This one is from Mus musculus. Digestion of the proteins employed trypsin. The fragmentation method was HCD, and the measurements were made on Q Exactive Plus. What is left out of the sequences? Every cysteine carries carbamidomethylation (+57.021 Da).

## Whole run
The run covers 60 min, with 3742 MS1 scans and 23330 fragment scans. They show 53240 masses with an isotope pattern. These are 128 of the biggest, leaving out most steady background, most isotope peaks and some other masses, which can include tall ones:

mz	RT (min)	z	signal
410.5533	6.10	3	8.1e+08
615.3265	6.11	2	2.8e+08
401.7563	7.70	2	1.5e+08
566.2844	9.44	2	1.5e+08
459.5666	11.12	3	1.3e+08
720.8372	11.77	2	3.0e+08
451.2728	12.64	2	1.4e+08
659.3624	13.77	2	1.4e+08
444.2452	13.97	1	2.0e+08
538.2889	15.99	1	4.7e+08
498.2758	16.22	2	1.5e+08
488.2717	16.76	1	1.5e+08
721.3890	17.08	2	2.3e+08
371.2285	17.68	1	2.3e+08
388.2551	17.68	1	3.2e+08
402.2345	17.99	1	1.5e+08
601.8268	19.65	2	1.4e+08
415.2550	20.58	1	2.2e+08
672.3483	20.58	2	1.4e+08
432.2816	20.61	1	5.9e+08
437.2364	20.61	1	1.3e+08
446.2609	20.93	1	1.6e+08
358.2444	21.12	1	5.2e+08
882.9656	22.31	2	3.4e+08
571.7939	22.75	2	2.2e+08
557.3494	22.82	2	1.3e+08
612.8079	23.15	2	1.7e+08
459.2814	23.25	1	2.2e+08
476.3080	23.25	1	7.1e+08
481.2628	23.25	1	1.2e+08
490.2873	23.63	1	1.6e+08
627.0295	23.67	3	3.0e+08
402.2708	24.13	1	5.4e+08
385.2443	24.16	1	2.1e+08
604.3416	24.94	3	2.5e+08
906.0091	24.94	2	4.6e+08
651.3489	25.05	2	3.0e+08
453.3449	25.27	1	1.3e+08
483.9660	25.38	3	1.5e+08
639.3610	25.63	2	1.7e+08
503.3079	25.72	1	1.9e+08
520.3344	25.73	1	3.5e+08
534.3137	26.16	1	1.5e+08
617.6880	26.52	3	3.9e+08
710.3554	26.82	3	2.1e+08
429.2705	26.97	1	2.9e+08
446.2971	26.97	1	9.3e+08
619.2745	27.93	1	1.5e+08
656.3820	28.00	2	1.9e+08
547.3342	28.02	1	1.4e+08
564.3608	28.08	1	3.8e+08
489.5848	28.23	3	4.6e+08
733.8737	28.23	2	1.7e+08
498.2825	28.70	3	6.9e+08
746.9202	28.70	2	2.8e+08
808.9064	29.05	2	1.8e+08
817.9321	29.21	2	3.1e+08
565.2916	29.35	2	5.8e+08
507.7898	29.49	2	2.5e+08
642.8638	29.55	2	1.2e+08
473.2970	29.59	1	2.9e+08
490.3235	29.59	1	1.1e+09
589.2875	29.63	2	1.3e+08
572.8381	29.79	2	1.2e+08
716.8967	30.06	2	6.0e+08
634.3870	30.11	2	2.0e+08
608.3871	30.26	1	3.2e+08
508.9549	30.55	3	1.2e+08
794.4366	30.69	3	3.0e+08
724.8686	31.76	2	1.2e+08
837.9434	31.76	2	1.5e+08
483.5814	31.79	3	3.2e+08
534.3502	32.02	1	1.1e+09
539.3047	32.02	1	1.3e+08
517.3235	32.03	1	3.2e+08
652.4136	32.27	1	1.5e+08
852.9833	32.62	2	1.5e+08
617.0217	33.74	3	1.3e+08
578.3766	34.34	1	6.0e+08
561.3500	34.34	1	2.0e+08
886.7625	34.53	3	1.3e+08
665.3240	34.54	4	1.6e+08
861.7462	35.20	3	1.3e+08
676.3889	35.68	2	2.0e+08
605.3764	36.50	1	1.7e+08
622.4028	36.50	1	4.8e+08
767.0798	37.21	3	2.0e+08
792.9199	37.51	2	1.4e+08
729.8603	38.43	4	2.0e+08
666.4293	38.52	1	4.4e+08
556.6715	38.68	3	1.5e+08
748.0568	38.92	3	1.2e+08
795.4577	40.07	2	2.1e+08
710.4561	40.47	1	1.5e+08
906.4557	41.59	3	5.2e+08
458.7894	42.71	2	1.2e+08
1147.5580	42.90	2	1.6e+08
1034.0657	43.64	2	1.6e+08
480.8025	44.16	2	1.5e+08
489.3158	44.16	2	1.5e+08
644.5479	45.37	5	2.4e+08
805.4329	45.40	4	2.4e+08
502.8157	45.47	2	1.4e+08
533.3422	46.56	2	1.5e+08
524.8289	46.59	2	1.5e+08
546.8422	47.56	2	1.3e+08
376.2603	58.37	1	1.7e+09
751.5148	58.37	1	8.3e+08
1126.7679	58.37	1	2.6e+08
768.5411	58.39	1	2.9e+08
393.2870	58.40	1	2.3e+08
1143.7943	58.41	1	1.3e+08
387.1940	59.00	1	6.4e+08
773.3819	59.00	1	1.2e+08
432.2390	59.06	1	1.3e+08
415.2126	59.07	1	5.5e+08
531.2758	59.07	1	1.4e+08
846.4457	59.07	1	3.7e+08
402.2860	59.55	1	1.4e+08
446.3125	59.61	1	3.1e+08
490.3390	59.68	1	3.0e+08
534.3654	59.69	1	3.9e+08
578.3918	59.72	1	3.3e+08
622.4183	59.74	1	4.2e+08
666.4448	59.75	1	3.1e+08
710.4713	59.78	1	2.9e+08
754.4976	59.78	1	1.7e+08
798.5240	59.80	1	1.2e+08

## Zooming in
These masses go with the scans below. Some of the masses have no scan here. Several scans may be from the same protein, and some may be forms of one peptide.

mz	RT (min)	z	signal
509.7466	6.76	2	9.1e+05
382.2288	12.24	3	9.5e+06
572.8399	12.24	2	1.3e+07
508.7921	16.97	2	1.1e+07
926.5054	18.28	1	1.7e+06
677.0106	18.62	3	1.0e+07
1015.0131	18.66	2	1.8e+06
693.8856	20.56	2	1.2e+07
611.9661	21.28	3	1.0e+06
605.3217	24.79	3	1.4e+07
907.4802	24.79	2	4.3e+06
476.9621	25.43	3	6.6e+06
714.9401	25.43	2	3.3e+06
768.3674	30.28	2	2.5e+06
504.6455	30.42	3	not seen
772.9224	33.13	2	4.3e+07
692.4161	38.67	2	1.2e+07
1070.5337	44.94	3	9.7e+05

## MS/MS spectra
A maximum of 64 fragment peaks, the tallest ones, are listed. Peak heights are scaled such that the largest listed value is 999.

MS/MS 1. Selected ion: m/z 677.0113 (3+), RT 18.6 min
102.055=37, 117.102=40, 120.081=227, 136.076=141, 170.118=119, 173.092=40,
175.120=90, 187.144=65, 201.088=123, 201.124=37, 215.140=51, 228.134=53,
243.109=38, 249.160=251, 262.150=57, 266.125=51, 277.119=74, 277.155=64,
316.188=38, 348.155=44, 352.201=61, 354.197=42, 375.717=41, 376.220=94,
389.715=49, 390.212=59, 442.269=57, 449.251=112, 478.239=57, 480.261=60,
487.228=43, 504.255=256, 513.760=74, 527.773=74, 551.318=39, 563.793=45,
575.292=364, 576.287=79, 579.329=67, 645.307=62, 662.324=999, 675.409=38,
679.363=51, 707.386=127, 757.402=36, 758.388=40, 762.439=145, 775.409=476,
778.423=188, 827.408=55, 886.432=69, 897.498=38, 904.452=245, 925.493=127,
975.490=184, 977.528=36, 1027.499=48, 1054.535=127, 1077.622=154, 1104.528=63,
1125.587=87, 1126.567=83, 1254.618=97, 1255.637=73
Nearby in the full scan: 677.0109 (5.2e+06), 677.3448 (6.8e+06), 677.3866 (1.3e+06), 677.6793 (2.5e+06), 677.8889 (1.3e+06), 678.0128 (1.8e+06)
Assignments: y6+ (662.324); y7+ (775.409); y5+ (575.292); y4+ (504.255); y8+ (904.452); imm F (120.081); b6+ (778.423); y9+ (975.490); b8+ (1054.535); b5+ (707.386); b7+ (925.493); int. EA (201.088); b10+ (1254.618); y1+ (175.120); int. FE (277.119); b8++ (527.773); b4+ (579.329); y10+ (1104.528); int. K[+86.0368]H (352.201); int. QK[+86.0368]H (480.261); y3+ (390.212); y2+ (262.150); b3+ (442.269); b2+ (228.134); int. HQ (266.125); b6++ (389.715); int. AFE (348.155); y4-NH3+ (487.228); b5++ (354.197); y7-NH3+ (758.388); int. EA-CO (173.092); int. NQ (243.109); a7+ (897.498); int. LS (201.124); imm E (102.055); y7-H2O+ (757.402)
Candidates, best first:
* VQK[+86.0368]HQAFEAELSANQSR | 90%

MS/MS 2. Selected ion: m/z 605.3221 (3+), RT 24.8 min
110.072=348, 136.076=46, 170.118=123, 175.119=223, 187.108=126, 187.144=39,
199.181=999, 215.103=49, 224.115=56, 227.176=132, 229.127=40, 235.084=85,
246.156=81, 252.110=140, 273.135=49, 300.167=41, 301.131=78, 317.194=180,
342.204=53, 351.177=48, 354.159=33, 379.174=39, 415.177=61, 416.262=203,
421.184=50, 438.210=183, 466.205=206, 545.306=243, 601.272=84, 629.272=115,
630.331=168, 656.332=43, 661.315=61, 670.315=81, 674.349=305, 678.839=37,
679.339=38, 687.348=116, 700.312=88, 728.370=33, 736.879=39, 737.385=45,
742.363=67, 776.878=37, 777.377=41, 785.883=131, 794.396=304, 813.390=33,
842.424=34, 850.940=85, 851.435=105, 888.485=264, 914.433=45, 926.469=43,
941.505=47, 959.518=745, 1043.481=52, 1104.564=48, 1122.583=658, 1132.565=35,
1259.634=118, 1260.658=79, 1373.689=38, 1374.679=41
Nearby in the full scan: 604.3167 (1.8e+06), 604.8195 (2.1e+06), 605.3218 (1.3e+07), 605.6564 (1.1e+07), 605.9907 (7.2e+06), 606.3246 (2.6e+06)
Assignments: a2+ (199.181); y8+ (959.518); y9+ (1122.583); imm H (110.072); y6+ (674.349); y13++ (794.396); y7+ (888.485); y5+ (545.306); y1+ (175.119); int. DVNH (466.205); y4+ (416.262); y3+ (317.194); y10++ (630.331); int. NH (252.110); b2+ (227.176); y13-NH3++ (785.883); int. DV-CO (187.108); y10+ (1259.634); y11++ (687.348); y14++ 13C (851.435); y14++ (850.940); y2+ (246.156); int. HY (301.131); int. NHY (415.177); int. NH-CO (224.115); b3+ (342.204); int. HY-CO (273.135); int. DV (215.103); y9-H2O+ (1104.564); int. VNH (351.177); y8-H2O+ (941.505); imm Y (136.076); y12++ 13C (737.385); b8+ (926.469); y6-H2O+ (656.332); y3-NH3+ (300.167); y2-NH3+ (229.127); y12++ (736.879); y11-NH3++ 13C (679.339); y11+ (1373.689); y11-NH3++ (678.839); y14-NH3++ (842.424); y12-NH3++ (728.370)
Candidates, best first:
* LIDVNHYAK[+86.0368]EEVAAR | 90%

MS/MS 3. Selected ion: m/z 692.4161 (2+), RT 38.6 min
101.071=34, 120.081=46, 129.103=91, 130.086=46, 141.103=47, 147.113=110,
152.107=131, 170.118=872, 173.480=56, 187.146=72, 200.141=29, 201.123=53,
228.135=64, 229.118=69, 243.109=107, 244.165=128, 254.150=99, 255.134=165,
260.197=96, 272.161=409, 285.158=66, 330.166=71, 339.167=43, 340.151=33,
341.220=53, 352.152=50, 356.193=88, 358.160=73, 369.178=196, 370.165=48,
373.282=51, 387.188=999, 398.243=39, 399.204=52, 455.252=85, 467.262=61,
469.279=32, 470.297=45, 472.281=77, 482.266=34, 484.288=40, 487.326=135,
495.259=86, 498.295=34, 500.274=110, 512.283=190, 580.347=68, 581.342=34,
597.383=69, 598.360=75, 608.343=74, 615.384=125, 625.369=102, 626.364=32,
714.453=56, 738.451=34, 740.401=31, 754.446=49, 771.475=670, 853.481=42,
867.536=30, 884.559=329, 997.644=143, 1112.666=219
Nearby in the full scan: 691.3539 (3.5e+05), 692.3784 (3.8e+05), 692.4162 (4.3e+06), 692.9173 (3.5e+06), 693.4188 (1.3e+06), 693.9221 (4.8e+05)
Assignments: b3+ (387.188); y7+ (771.475); b2+ (272.161); y8+ (884.559); y10+ (1112.666); b3-H2O+ (369.178); b2-NH3+ (255.134); y9+ (997.644); y4+ (487.326); a2+ (244.165); y5+ (615.384); y1+ (147.113); b4+ (500.274); int. QN (243.109); b2-H2O+ (254.150); y2+ (260.197); y1-H2O+ (129.103); int. QNL (356.193); a4+ (472.281); y5-NH3+ (598.360); int. K[+86.0368]D (330.166); int. DL (229.118); int. GVQ (285.158); int. VQ (228.135); y6+ (714.453); int. DL-CO (201.123); int. NLL (341.220); y3+ (373.282); y7-NH3+ (754.446); b3-NH3+ (370.165); y1-NH3+ (130.086); y4-NH3+ (470.297); int. IGVQ (398.243); b4-H2O+ (482.266); imm Q (101.071); int. QNLL (469.279); y8-NH3+ (867.536); int. VQ-CO (200.141)
Candidates, best first:
* GK[+86.0368]DLIGVQNLLK | 90%

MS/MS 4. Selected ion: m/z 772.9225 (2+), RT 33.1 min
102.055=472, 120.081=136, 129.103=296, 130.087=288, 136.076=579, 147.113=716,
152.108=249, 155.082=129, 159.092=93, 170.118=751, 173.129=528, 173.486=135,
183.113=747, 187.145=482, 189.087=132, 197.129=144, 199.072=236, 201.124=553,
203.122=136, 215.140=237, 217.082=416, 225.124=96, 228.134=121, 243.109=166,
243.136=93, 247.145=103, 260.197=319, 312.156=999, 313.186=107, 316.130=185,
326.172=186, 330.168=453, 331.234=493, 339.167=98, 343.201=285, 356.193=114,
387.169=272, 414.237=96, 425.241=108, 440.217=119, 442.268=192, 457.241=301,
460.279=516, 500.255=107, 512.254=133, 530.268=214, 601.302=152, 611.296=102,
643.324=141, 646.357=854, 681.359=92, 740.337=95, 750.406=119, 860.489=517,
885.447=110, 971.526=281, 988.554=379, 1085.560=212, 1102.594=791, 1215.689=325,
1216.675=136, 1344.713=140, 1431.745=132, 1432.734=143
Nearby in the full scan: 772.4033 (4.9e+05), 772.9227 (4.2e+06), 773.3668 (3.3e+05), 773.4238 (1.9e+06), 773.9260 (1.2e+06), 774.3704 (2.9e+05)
Assignments: b3-H2O+ (312.156); y5+ (646.357); y8+ (1102.594); b2-H2O+ (183.113); y1+ (147.113); b2+ (201.124); a2+ (173.129); y6+ (860.489); y4+ (460.279); y3+ (331.234); imm E (102.055); b3+ (330.168); int. SE (217.082); y7+ (988.554); y9+ (1215.689); y2+ (260.197); int. NQK[+86.0368] (457.241); y1-H2O+ (129.103); y1-NH3+ (130.087); int. QK[+86.0368] (343.201); y7-NH3+ (971.526); int. WEA (387.169); int. EL-CO (215.140); int. SE-H2O (199.072); b8+ (1085.560); y4-H2O+ (442.268); int. WE (316.130); int. NQ (243.109); int. K[+86.0368]WEA (601.302); b10++ (643.324); y10+ (1344.713); int. SE-CO (189.087); y11+ (1431.745); int. LN (228.134); int. LNQ (356.193); b4-H2O+ (425.241); int. EL-H2O (225.124); imm W (159.092); int. EL (243.136)
Candidates, best first:
* LSELNQK[+86.0368]WEALK | 90%

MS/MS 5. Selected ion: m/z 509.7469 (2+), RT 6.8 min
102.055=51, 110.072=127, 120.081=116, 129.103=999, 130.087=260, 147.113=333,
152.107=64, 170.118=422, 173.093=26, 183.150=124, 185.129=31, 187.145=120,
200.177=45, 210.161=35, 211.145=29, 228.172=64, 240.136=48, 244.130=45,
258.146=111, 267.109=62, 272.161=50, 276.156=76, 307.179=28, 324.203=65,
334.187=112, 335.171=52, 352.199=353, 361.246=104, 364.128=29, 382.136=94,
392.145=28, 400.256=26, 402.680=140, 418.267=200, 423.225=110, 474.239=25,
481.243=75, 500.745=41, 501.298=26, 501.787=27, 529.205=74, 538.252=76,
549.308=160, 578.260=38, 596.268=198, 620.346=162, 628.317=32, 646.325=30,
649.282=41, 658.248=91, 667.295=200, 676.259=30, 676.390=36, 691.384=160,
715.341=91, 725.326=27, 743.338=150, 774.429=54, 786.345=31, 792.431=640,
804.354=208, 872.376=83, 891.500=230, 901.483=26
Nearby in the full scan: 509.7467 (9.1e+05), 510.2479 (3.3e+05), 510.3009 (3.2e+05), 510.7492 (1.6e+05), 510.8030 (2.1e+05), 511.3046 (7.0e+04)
Assignments: y1-H2O+ (129.103); b2+ (352.199); y1+ (147.113); y1-NH3+ (130.087); y6+ (804.354); y5+ (667.295); b4+ (596.268); b5+ (743.338); y6++ (402.680); imm H (110.072); a1+ (187.145); imm F (120.081); b2-H2O+ (334.187); y2-H2O+ (258.146); y3+ (423.225); int. HED (382.136); a5+ (715.341); b6+ (872.376); y4+ (538.252); y2+ (276.156); b3+ (481.243); int. HEDF (529.205); a2+ (324.203); int. HE (267.109); b2-NH3+ (335.171); imm E (102.055); y5-H2O+ (649.282); precursor-H2O++ (500.745); b4-H2O+ (578.260); y6-H2O+ (786.345); int. HED-H2O (364.128); int. EDF (392.145); b5-H2O+ (725.326)
Candidates, best first:
* K[+86.0368]HEDFEK | 90%

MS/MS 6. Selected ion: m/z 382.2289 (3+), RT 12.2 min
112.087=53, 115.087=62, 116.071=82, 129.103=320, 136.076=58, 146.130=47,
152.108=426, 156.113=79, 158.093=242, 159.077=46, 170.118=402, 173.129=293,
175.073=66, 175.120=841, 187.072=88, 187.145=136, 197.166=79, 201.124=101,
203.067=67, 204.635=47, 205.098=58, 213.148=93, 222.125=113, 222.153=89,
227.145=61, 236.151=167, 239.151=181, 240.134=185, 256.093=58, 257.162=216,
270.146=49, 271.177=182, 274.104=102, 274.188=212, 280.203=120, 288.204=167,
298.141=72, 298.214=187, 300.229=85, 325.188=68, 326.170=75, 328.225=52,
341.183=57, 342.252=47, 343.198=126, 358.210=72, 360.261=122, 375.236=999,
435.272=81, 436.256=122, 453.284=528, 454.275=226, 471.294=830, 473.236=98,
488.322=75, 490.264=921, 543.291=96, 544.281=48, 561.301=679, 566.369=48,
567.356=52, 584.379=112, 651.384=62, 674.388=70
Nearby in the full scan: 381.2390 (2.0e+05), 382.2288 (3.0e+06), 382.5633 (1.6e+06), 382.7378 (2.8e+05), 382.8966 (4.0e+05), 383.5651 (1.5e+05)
Assignments: y3+ (375.236); y4+ (490.264); y1+ (175.120); b3+ (471.294); y5+ (561.301); b3-H2O+ (453.284); int. SL-CO (173.129); y1-NH3+ (158.093); b2+ (257.162); b2-NH3+ (240.134); y2-NH3+ (271.177); b2-H2O+ (239.151); y2+ (288.204); b3++ (236.151); int. QK[+86.0368] (343.198); b4+ (584.379); int. ADS (274.104); int. SL (201.124); y4-NH3+ (473.236); y5-H2O+ (543.291); int. AD (187.072); int. K[+86.0368]L-CO (300.229); y3-NH3+ (358.210); y6+ (674.388); int. DS (203.067); int. DS-CO (175.073); b3-H2O++ (227.145); int. ADS-H2O (256.093); imm R-NH3 (112.087); b4-NH3+ (567.356); int. K[+86.0368]L (328.225); b4-H2O+ (566.369); int. AD-CO (159.077)
Candidates, best first:
* KQK[+86.0368]LADSLR | 85%
* K[+86.0368]QKLADSLR | 5%

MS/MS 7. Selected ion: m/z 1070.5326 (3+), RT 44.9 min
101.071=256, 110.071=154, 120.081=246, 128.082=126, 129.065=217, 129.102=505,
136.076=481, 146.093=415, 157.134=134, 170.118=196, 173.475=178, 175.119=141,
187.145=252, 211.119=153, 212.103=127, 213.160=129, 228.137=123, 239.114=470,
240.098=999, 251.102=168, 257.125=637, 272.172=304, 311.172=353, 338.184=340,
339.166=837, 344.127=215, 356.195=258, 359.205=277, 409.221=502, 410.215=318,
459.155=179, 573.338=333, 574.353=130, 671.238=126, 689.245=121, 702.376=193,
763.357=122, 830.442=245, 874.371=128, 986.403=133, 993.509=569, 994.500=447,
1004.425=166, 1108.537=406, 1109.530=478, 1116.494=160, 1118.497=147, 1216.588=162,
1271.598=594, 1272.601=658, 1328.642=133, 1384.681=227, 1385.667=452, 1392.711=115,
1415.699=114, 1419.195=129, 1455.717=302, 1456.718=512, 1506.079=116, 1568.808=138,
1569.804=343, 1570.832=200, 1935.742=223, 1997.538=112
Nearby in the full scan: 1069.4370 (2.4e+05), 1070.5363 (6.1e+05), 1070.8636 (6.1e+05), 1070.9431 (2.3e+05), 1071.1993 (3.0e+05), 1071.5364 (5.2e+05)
Assignments: b2-NH3+ (240.098); b3-NH3+ (339.166); y9+ 13C (1272.601); b2+ (257.125); y9+ (1271.598); y7+ (993.509); y11+ 13C (1456.718); b4-H2O+ (409.221); imm Y (136.076); b2-H2O+ (239.114); y8+ (1108.537); b3-H2O+ (338.184); y4+ (573.338); y2+ (272.172); y11+ (1455.717); y3+ (359.205); b3+ (356.195); a1+ (101.071); y6+ (830.442); y10+ (1384.681); int. PMD (344.127); y5+ (702.376); int. PMDD (459.155); y1+ (175.119); y12+ (1568.808); int. LV (213.160); y24-NH3++ (1419.195); int. QV (228.137); b14-NH3++ (763.357); int. PMDDET (689.245)
Candidates, best first:
* QQVAPMDDETGKELVLALYDYQEK[+86.0368]SPR | 90%

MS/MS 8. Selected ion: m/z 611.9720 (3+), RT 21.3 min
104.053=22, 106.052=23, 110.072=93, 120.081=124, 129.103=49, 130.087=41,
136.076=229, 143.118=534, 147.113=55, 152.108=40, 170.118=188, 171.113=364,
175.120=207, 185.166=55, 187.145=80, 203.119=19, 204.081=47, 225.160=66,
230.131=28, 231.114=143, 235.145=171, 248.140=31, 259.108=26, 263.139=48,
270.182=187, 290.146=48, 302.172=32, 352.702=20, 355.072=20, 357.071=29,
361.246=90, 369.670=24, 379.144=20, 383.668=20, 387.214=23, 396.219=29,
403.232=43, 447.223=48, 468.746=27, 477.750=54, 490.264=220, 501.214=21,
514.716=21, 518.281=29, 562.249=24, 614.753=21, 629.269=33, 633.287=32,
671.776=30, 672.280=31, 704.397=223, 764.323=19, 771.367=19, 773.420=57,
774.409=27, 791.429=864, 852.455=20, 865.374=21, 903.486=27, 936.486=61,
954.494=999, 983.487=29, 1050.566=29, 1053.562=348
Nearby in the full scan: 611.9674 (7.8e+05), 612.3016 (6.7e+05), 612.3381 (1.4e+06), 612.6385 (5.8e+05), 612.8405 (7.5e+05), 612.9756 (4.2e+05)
Assignments: imm F (120.081); imm H (110.072); y2+ (361.246); y1+ (147.113); y1-H2O+ (129.103); y1-NH3+ (130.087); b6-H2O+ (629.269); b12-NH3++ (672.280); a2+ (248.140); b12-H2O++ (671.776); y8+ (1050.566); y7+ (903.486); b2-NH3+ (259.108); b9-H2O++ (514.716); b11-H2O++ (614.753); b4-H2O+ (501.214); b7-H2O++ (383.668); y13-NH3++ (771.367)
Candidates, best first:
* QFQDAGHFDAENIK[+86.0368]K | 40%

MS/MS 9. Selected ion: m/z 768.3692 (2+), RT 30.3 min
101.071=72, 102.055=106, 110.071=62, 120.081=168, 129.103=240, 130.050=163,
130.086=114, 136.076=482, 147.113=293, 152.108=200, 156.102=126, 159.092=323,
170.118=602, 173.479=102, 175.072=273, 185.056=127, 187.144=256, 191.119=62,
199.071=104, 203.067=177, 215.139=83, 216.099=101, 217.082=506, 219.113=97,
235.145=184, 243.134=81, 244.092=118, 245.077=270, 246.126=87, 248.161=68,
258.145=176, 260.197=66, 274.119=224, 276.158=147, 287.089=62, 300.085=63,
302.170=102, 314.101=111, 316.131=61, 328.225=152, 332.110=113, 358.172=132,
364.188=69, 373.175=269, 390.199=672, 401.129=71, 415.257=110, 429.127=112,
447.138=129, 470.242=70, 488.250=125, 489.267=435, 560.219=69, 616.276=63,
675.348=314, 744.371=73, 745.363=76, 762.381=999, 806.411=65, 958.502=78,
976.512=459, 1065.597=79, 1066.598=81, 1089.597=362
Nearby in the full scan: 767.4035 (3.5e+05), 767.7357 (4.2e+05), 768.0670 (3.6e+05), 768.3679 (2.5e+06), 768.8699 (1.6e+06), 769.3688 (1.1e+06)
Assignments: y6+ (762.381); y3+ (390.199); int. DE-CO (217.082); y7+ (976.512); y4+ (489.267); y8+ (1089.597); imm W (159.092); y5+ (675.348); y1+ (147.113); a2+ (175.072); int. DE (245.077); y3-NH3+ (373.175); y1-H2O+ (129.103); int. SW (274.119); b2+ (203.067); y2-H2O+ (258.145); int. LK[+86.0368] (328.225); y2+ (276.158); b4+ (447.138); b2-H2O+ (185.056); int. K[+86.0368]SW (488.250); int. NE (244.092); y1-NH3+ (130.086); int. SDE (332.110); b4-H2O+ (429.127); int. SDE-H2O (314.101); int. LK[+86.0368]S (415.257); imm E (102.055); int. K[+86.0368]S (302.170); int. NE-CO (216.099); int. SW-CO (246.126); int. EL-CO (215.139); int. EL (243.134); y7-H2O+ (958.502); y6-H2O+ (744.371); int. K[+86.0368]SW-H2O (470.242); b5+ (560.219); b3-H2O+ (300.085)
Candidates, best first:
* DSDELK[+86.0368]SWVNEK | 90%

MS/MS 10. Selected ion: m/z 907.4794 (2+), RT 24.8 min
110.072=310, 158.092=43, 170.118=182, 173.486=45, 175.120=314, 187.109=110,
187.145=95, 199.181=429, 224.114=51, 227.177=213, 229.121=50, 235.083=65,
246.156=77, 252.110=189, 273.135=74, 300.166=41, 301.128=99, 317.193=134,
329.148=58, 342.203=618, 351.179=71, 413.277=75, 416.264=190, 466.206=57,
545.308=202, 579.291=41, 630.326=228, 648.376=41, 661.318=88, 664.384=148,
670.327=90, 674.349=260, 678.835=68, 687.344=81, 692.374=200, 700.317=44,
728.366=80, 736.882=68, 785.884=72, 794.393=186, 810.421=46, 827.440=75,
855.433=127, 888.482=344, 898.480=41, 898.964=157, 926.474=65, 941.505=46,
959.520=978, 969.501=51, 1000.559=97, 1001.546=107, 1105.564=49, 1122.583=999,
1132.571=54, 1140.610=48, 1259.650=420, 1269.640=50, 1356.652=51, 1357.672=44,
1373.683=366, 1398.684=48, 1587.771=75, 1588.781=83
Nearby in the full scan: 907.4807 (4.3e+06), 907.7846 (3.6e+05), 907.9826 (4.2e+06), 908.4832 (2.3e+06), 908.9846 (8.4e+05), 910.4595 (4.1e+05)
The same neutral mass as scan 2, at another charge and at about the same time. Shared peaks include scan 2's y8+, y9+, y10+, y10++, y11+, y11++, y12++ and y13++.
Assignments: y9+ (1122.583); y8+ (959.520); b3+ (342.203); a2+ (199.181); y10+ (1259.650); y11+ (1373.683); y7+ (888.482); y1+ (175.120); imm H (110.072); y6+ (674.349); y10++ (630.326); b2+ (227.177); y5+ (545.308); b6+ (692.374); y4+ (416.264); int. NH (252.110); y13++ (794.393); precursor-NH3++ (898.964); a6+ (664.384); y3+ (317.193); b7+ (855.433); int. HY (301.128); y13+ 13C (1588.781); y11++ (687.344); y12-NH3++ (728.366); y2+ (246.156); y13+ (1587.771); a7+ (827.440); int. HY-CO (273.135); y13-NH3++ (785.884); int. VNH (351.179); y11-NH3++ (678.835); y12++ (736.882); b8+ (926.474); int. DVN (329.148); int. DVNH (466.206); y11-NH3+ (1356.652); int. NH-CO (224.114); b10+ (1269.640); y9-NH3+ (1105.564); b11+ (1398.684); b9+ (1140.610); y8-H2O+ (941.505); y1-NH3+ (158.092); y3-NH3+ (300.166); precursor-H2O++ (898.480)
Candidates, best first:
* LIDVNHYAK[+86.0368]EEVAAR | 90%

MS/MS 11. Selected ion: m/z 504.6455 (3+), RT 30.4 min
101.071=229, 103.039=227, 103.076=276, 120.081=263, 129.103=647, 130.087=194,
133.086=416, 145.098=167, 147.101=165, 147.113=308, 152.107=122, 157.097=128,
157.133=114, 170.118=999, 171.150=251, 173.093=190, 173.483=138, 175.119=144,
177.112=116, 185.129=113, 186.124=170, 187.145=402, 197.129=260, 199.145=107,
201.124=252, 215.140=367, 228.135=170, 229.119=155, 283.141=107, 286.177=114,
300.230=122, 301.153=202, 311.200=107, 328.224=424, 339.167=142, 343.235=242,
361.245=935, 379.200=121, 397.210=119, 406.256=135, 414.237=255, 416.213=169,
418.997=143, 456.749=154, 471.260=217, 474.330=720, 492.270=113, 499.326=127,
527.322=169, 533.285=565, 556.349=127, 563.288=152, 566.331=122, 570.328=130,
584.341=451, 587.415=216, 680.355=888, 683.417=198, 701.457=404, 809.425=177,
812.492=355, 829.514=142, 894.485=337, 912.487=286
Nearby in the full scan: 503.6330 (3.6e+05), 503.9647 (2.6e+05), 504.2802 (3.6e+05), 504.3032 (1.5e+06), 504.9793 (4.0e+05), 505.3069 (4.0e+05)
Assignments: y2+ (361.245); y3+ (474.330); y1-H2O+ (129.103); b6+ (584.341); y5+ (701.457); y6-NH3+ (812.492); y1+ (147.113); b4+ (414.237); y2-H2O+ (343.235); imm Q (101.071); y4+ (587.415); b3+ (301.153); b7+ (683.417); y1-NH3+ (130.087); b2+ (186.124); b5+ (527.322); y6+ (829.514); a5+ (499.326); a6+ (556.349); b6-H2O+ (566.331); b4-NH3+ (397.210); b3-H2O+ (283.141)
Candidates, best first:
* GKDLIGVQNLLK[+86.0368]K | 90%

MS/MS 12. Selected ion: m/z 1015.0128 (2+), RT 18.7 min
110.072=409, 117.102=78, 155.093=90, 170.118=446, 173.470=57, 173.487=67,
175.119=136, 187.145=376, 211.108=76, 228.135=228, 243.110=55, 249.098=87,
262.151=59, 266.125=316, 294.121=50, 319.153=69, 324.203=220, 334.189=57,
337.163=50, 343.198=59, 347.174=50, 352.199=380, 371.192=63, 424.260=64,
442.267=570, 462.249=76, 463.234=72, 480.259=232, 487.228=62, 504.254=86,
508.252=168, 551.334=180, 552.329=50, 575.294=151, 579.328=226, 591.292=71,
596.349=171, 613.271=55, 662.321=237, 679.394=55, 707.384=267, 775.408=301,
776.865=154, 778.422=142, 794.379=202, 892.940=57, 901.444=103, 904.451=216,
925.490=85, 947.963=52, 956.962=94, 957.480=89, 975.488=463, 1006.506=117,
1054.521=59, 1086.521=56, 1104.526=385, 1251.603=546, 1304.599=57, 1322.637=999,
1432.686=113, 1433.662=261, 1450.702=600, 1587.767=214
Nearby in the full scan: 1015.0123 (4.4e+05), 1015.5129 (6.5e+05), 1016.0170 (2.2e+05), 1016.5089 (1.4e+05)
The same neutral mass as scan 1, in a different charge state and at about the same time. Shared peaks include scan 1's y2+, y4+, y5+, y6+, y7+, y8+, y9+ and y10+.
Assignments: y12+ (1322.637); y13+ (1450.702); b3+ (442.267); y11+ (1251.603); y9+ (975.488); imm H (110.072); y10+ (1104.526); int. K[+86.0368]H (352.199); int. HQ (266.125); y7+ (775.408); b5+ (707.384); y13-NH3+ (1433.662); y6+ (662.321); int. QK[+86.0368]H (480.259); b2+ (228.135); b4+ (579.328); int. K[+86.0368]H-CO (324.203); y8+ (904.451); y14+ (1587.767); y14++ (794.379); a4+ (551.334); y5+ (575.294); b6+ (778.422); y1+ (175.119); precursor-NH3++ (1006.506); y13-H2O+ (1432.686); y15++ (901.444); y16-NH3++ (956.962); y9-H2O+ (957.480); y4+ (504.254); b7+ (925.490); b2-NH3+ (211.108); b3-H2O+ (424.260); y4-NH3+ (487.228); y2+ (262.151); int. QK[+86.0368] (343.198); y15-NH3++ (892.940); y10-H2O+ (1086.521); int. NQ (243.110); a5+ (679.394); int. HQA (337.163); int. QAF (347.174)
Candidates, best first:
* VQK[+86.0368]HQAFEAELSANQSR | 90%

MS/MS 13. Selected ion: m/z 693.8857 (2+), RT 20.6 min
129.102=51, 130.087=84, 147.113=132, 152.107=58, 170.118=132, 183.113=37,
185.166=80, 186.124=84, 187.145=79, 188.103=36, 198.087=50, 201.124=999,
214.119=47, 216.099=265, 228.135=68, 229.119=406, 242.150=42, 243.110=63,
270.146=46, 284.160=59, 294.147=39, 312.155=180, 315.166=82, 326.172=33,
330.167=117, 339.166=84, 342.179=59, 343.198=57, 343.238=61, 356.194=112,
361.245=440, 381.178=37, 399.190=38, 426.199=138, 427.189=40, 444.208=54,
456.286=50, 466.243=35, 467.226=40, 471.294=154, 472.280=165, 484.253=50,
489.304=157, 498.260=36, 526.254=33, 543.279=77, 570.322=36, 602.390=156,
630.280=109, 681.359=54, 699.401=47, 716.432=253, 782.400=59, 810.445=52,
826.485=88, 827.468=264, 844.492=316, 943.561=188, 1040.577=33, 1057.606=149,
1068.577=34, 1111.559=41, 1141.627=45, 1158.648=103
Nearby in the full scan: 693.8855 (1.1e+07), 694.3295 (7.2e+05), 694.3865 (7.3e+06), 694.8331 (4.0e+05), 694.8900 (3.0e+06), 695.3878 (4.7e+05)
Assignments: a2+ (201.124); y2+ (361.245); b2+ (229.119); y6+ (844.492); int. TN (216.099); y6-NH3+ (827.468); y5+ (716.432); y7+ (943.561); b3-H2O+ (312.155); y7++ (472.280); y3+ (489.304); y4+ (602.390); y3-H2O+ (471.294); y8+ (1057.606); b4-H2O+ (426.199); y1+ (147.113); b3+ (330.167); int. QNL (356.194); y9+ (1158.648); y1-NH3+ (130.087); int. NV-CO (186.124); int. TNV (315.166); b5+ (543.279); int. VQ (228.135); int. QN (243.110); int. NVQ (342.179); int. QK[+86.0368] (343.198); b4+ (444.208); y1-H2O+ (129.102); int. TN-H2O (198.087); int. LQK[+86.0368] (456.286); int. QNLQ (484.253); y5-NH3+ (699.401); int. NV (214.119); y9-NH3+ (1141.627); int. LQ (242.150); int. NLQK[+86.0368] (570.322); int. TN-CO (188.103); b5-NH3+ (526.254); y8-NH3+ (1040.577)
Candidates, best first:
* DLTNVQNLQK[+86.0368]K | 90%

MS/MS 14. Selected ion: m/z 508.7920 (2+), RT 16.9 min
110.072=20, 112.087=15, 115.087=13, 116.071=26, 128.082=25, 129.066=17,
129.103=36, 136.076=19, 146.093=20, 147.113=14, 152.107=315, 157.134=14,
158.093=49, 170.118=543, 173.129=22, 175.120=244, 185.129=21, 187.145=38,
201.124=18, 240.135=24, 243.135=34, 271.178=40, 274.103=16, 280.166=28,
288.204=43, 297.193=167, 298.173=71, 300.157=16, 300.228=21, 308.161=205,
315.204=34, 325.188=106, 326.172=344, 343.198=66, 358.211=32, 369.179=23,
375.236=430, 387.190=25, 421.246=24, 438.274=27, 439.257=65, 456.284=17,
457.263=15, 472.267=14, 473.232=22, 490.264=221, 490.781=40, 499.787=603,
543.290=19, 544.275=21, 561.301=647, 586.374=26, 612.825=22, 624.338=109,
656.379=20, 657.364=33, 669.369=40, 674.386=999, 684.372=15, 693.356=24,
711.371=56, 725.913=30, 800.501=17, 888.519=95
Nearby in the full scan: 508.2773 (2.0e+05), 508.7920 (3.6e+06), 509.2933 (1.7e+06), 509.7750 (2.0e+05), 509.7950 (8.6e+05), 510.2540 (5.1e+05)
Relative to scan 6, the neutral mass is about 128.10 Da lighter. The peaks in common include that scan's y1+, y2+, y3+, y4+, y5+ and y6+. Shifted by that mass: that scan's b3+ to 343.198 (b2+ here), b4+ to 456.284 (b3+ here).
Assignments: y6+ (674.386); y5+ (561.301); precursor-H2O++ (499.787); y3+ (375.236); b2-NH3+ (326.172); y1+ (175.120); y4+ (490.264); b5-H2O+ (624.338); b2-H2O+ (325.188); y7+ (888.519); b2+ (343.198); b3-NH3+ (439.257); b6-H2O+ (711.371); y1-NH3+ (158.093); y2+ (288.204); y2-NH3+ (271.178); a2+ (315.204); y6-NH3+ (657.364); y3-NH3+ (358.211); b3-H2O+ (438.274); int. LADS (387.190); int. SL-CO (173.129); y4-NH3+ (473.232); y5-NH3+ (544.275); int. LA (185.129); y6-H2O+ (656.379); y5-H2O+ (543.290); int. SL (201.124); b3+ (456.284); int. ADS (274.103); int. LAD (300.157); imm R-NH3 (112.087); int. LA-CO (157.134)
Candidates, best first:
* QK[+86.0368]LADSLR | 90%

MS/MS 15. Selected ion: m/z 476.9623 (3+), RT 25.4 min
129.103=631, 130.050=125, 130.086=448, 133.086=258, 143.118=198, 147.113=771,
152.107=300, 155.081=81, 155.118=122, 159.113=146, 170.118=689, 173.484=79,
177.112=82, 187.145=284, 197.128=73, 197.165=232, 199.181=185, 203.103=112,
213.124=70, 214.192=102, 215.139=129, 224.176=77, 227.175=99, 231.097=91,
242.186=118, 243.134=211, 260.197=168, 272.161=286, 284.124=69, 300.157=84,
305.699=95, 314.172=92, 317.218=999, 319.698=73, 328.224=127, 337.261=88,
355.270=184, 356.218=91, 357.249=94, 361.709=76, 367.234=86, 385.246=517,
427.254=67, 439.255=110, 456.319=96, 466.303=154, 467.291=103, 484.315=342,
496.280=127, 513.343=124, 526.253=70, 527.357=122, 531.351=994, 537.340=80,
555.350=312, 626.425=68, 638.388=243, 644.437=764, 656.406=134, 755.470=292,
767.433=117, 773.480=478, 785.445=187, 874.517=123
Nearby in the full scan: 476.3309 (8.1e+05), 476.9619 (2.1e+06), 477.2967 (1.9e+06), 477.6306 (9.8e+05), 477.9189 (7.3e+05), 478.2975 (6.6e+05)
Assignments: y3+ (317.218); y4+ (531.351); y1+ (147.113); y5+ (644.437); y1-H2O+ (129.103); int. LK[+86.0368]G (385.246); y6+ (773.480); y1-NH3+ (130.086); b4+ (484.315); b5+ (555.350); y6-H2O+ (755.470); int. K[+86.0368]G (272.161); b6-H2O+ (638.388); int. LE (243.134); b7+ (785.445); int. LL-CO (199.181); b3+ (355.270); y2+ (260.197); b4-H2O+ (466.303); y3++ (159.113); b6+ (656.406); int. LE-CO (215.139); int. LK[+86.0368] (328.224); y4-H2O+ (513.343); y7+ (874.517); a5+ (527.357); b2+ (242.186); b7-H2O+ (767.433); int. TE-CO (203.103); b4-NH3+ (467.291); a2+ (214.192); int. LL (227.175); a4+ (456.319); int. LEA (314.172); int. TE (231.097); int. LLE (356.218); b3-H2O+ (337.261); b5-H2O+ (537.340); b2-H2O+ (224.176); b6-H2O++ (319.698); int. LLEA (427.254)
Candidates, best first:
* KLLEATELK[+86.0368]GIK | 90%

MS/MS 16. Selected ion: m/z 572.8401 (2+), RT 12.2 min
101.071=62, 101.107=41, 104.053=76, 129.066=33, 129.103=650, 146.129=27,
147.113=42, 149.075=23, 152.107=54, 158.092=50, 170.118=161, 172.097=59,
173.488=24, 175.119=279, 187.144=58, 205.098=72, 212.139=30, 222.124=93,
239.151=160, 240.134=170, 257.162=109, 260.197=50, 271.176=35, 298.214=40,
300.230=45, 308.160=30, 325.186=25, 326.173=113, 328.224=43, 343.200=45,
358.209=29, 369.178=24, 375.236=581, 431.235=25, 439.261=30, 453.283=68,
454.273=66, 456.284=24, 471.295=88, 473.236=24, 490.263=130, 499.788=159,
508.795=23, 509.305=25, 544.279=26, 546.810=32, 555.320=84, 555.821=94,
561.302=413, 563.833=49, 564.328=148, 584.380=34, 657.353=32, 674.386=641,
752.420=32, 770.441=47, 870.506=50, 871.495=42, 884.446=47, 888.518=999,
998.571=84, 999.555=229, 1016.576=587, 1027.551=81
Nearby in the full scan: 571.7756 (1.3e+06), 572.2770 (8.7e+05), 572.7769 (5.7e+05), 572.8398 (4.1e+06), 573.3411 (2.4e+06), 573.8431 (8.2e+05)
The same neutral mass as scan 6, in a different charge state and at about the same time. The peaks in common include scan 6's b2+, b3+, b4+, y1+, y3+, y4+, y5+ and y6+.
Assignments: y7+ (888.518); y6+ (674.386); y8+ (1016.576); y3+ (375.236); y5+ (561.302); y1+ (175.119); y8-NH3+ (999.555); b2-NH3+ (240.134); b2-H2O+ (239.151); y8-H2O++ (499.788); precursor-NH3++ (564.328); y4+ (490.263); b2+ (257.162); b3+ (471.295); y8-H2O+ (998.571); b3-H2O+ (453.283); imm Q (101.071); y1-NH3+ (158.092); y7-H2O+ (870.506); precursor-H2O++ (563.833); b6+ (770.441); int. K[+86.0368]L-CO (300.230); int. QK[+86.0368] (343.200); int. K[+86.0368]L (328.224); y7-NH3+ (871.495); a1+ (101.107); y2-NH3+ (271.176); b4+ (584.380); y6-NH3+ (657.353); y3-NH3+ (358.209); y5-NH3+ (544.279); y4-NH3+ (473.236); int. QK[+86.0368]L (456.284); y8++ (508.795)
Candidates, best first:
* KQK[+86.0368]LADSLR | 90%

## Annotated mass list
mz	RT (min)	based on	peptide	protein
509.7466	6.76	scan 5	K[+86.0368]HEDFEK	Sptan1
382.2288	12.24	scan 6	KQK[+86.0368]LADSLR (site uncertain)	Sptan1
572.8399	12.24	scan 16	KQK[+86.0368]LADSLR	Sptan1
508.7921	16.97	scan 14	QK[+86.0368]LADSLR	Sptan1
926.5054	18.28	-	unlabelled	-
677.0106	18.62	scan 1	VQK[+86.0368]HQAFEAELSANQSR	Sptan1
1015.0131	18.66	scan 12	VQK[+86.0368]HQAFEAELSANQSR	Sptan1
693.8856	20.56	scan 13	DLTNVQNLQK[+86.0368]K	Sptan1
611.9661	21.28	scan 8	QFQDAGHFDAENIK[+86.0368]K (only a guess)	Sptan1, if the peptide is right
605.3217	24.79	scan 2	LIDVNHYAK[+86.0368]EEVAAR	Sptan1
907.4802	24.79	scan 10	LIDVNHYAK[+86.0368]EEVAAR	Sptan1
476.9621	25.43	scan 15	KLLEATELK[+86.0368]GIK	Sptan1
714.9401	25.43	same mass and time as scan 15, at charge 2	KLLEATELK[+86.0368]GIK	Sptan1
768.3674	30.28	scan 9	DSDELK[+86.0368]SWVNEK	Sptan1
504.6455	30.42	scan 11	GKDLIGVQNLLK[+86.0368]K	Sptan1
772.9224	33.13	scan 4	LSELNQK[+86.0368]WEALK	Sptan1
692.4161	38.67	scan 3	GK[+86.0368]DLIGVQNLLK	Sptan1
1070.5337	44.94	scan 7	QQVAPMDDETGKELVLALYDYQEK[+86.0368]SPR	Sptan1

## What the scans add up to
- Scans 1, 2, 3, 4, 5, 6, 7, 9, 10, 11, 12, 13, 14, 15 and 16: 12 peptides of Spectrin alpha chain, non-erythrocytic 1 (Sptan1, P16546). These scans cover residues 508-514, 581-592, 611-627, 638-652, 662-673, 709-719, 777-785, 813-825, 865-876 and 958-984 of its 2472 residues. Scan 8 may belong here too.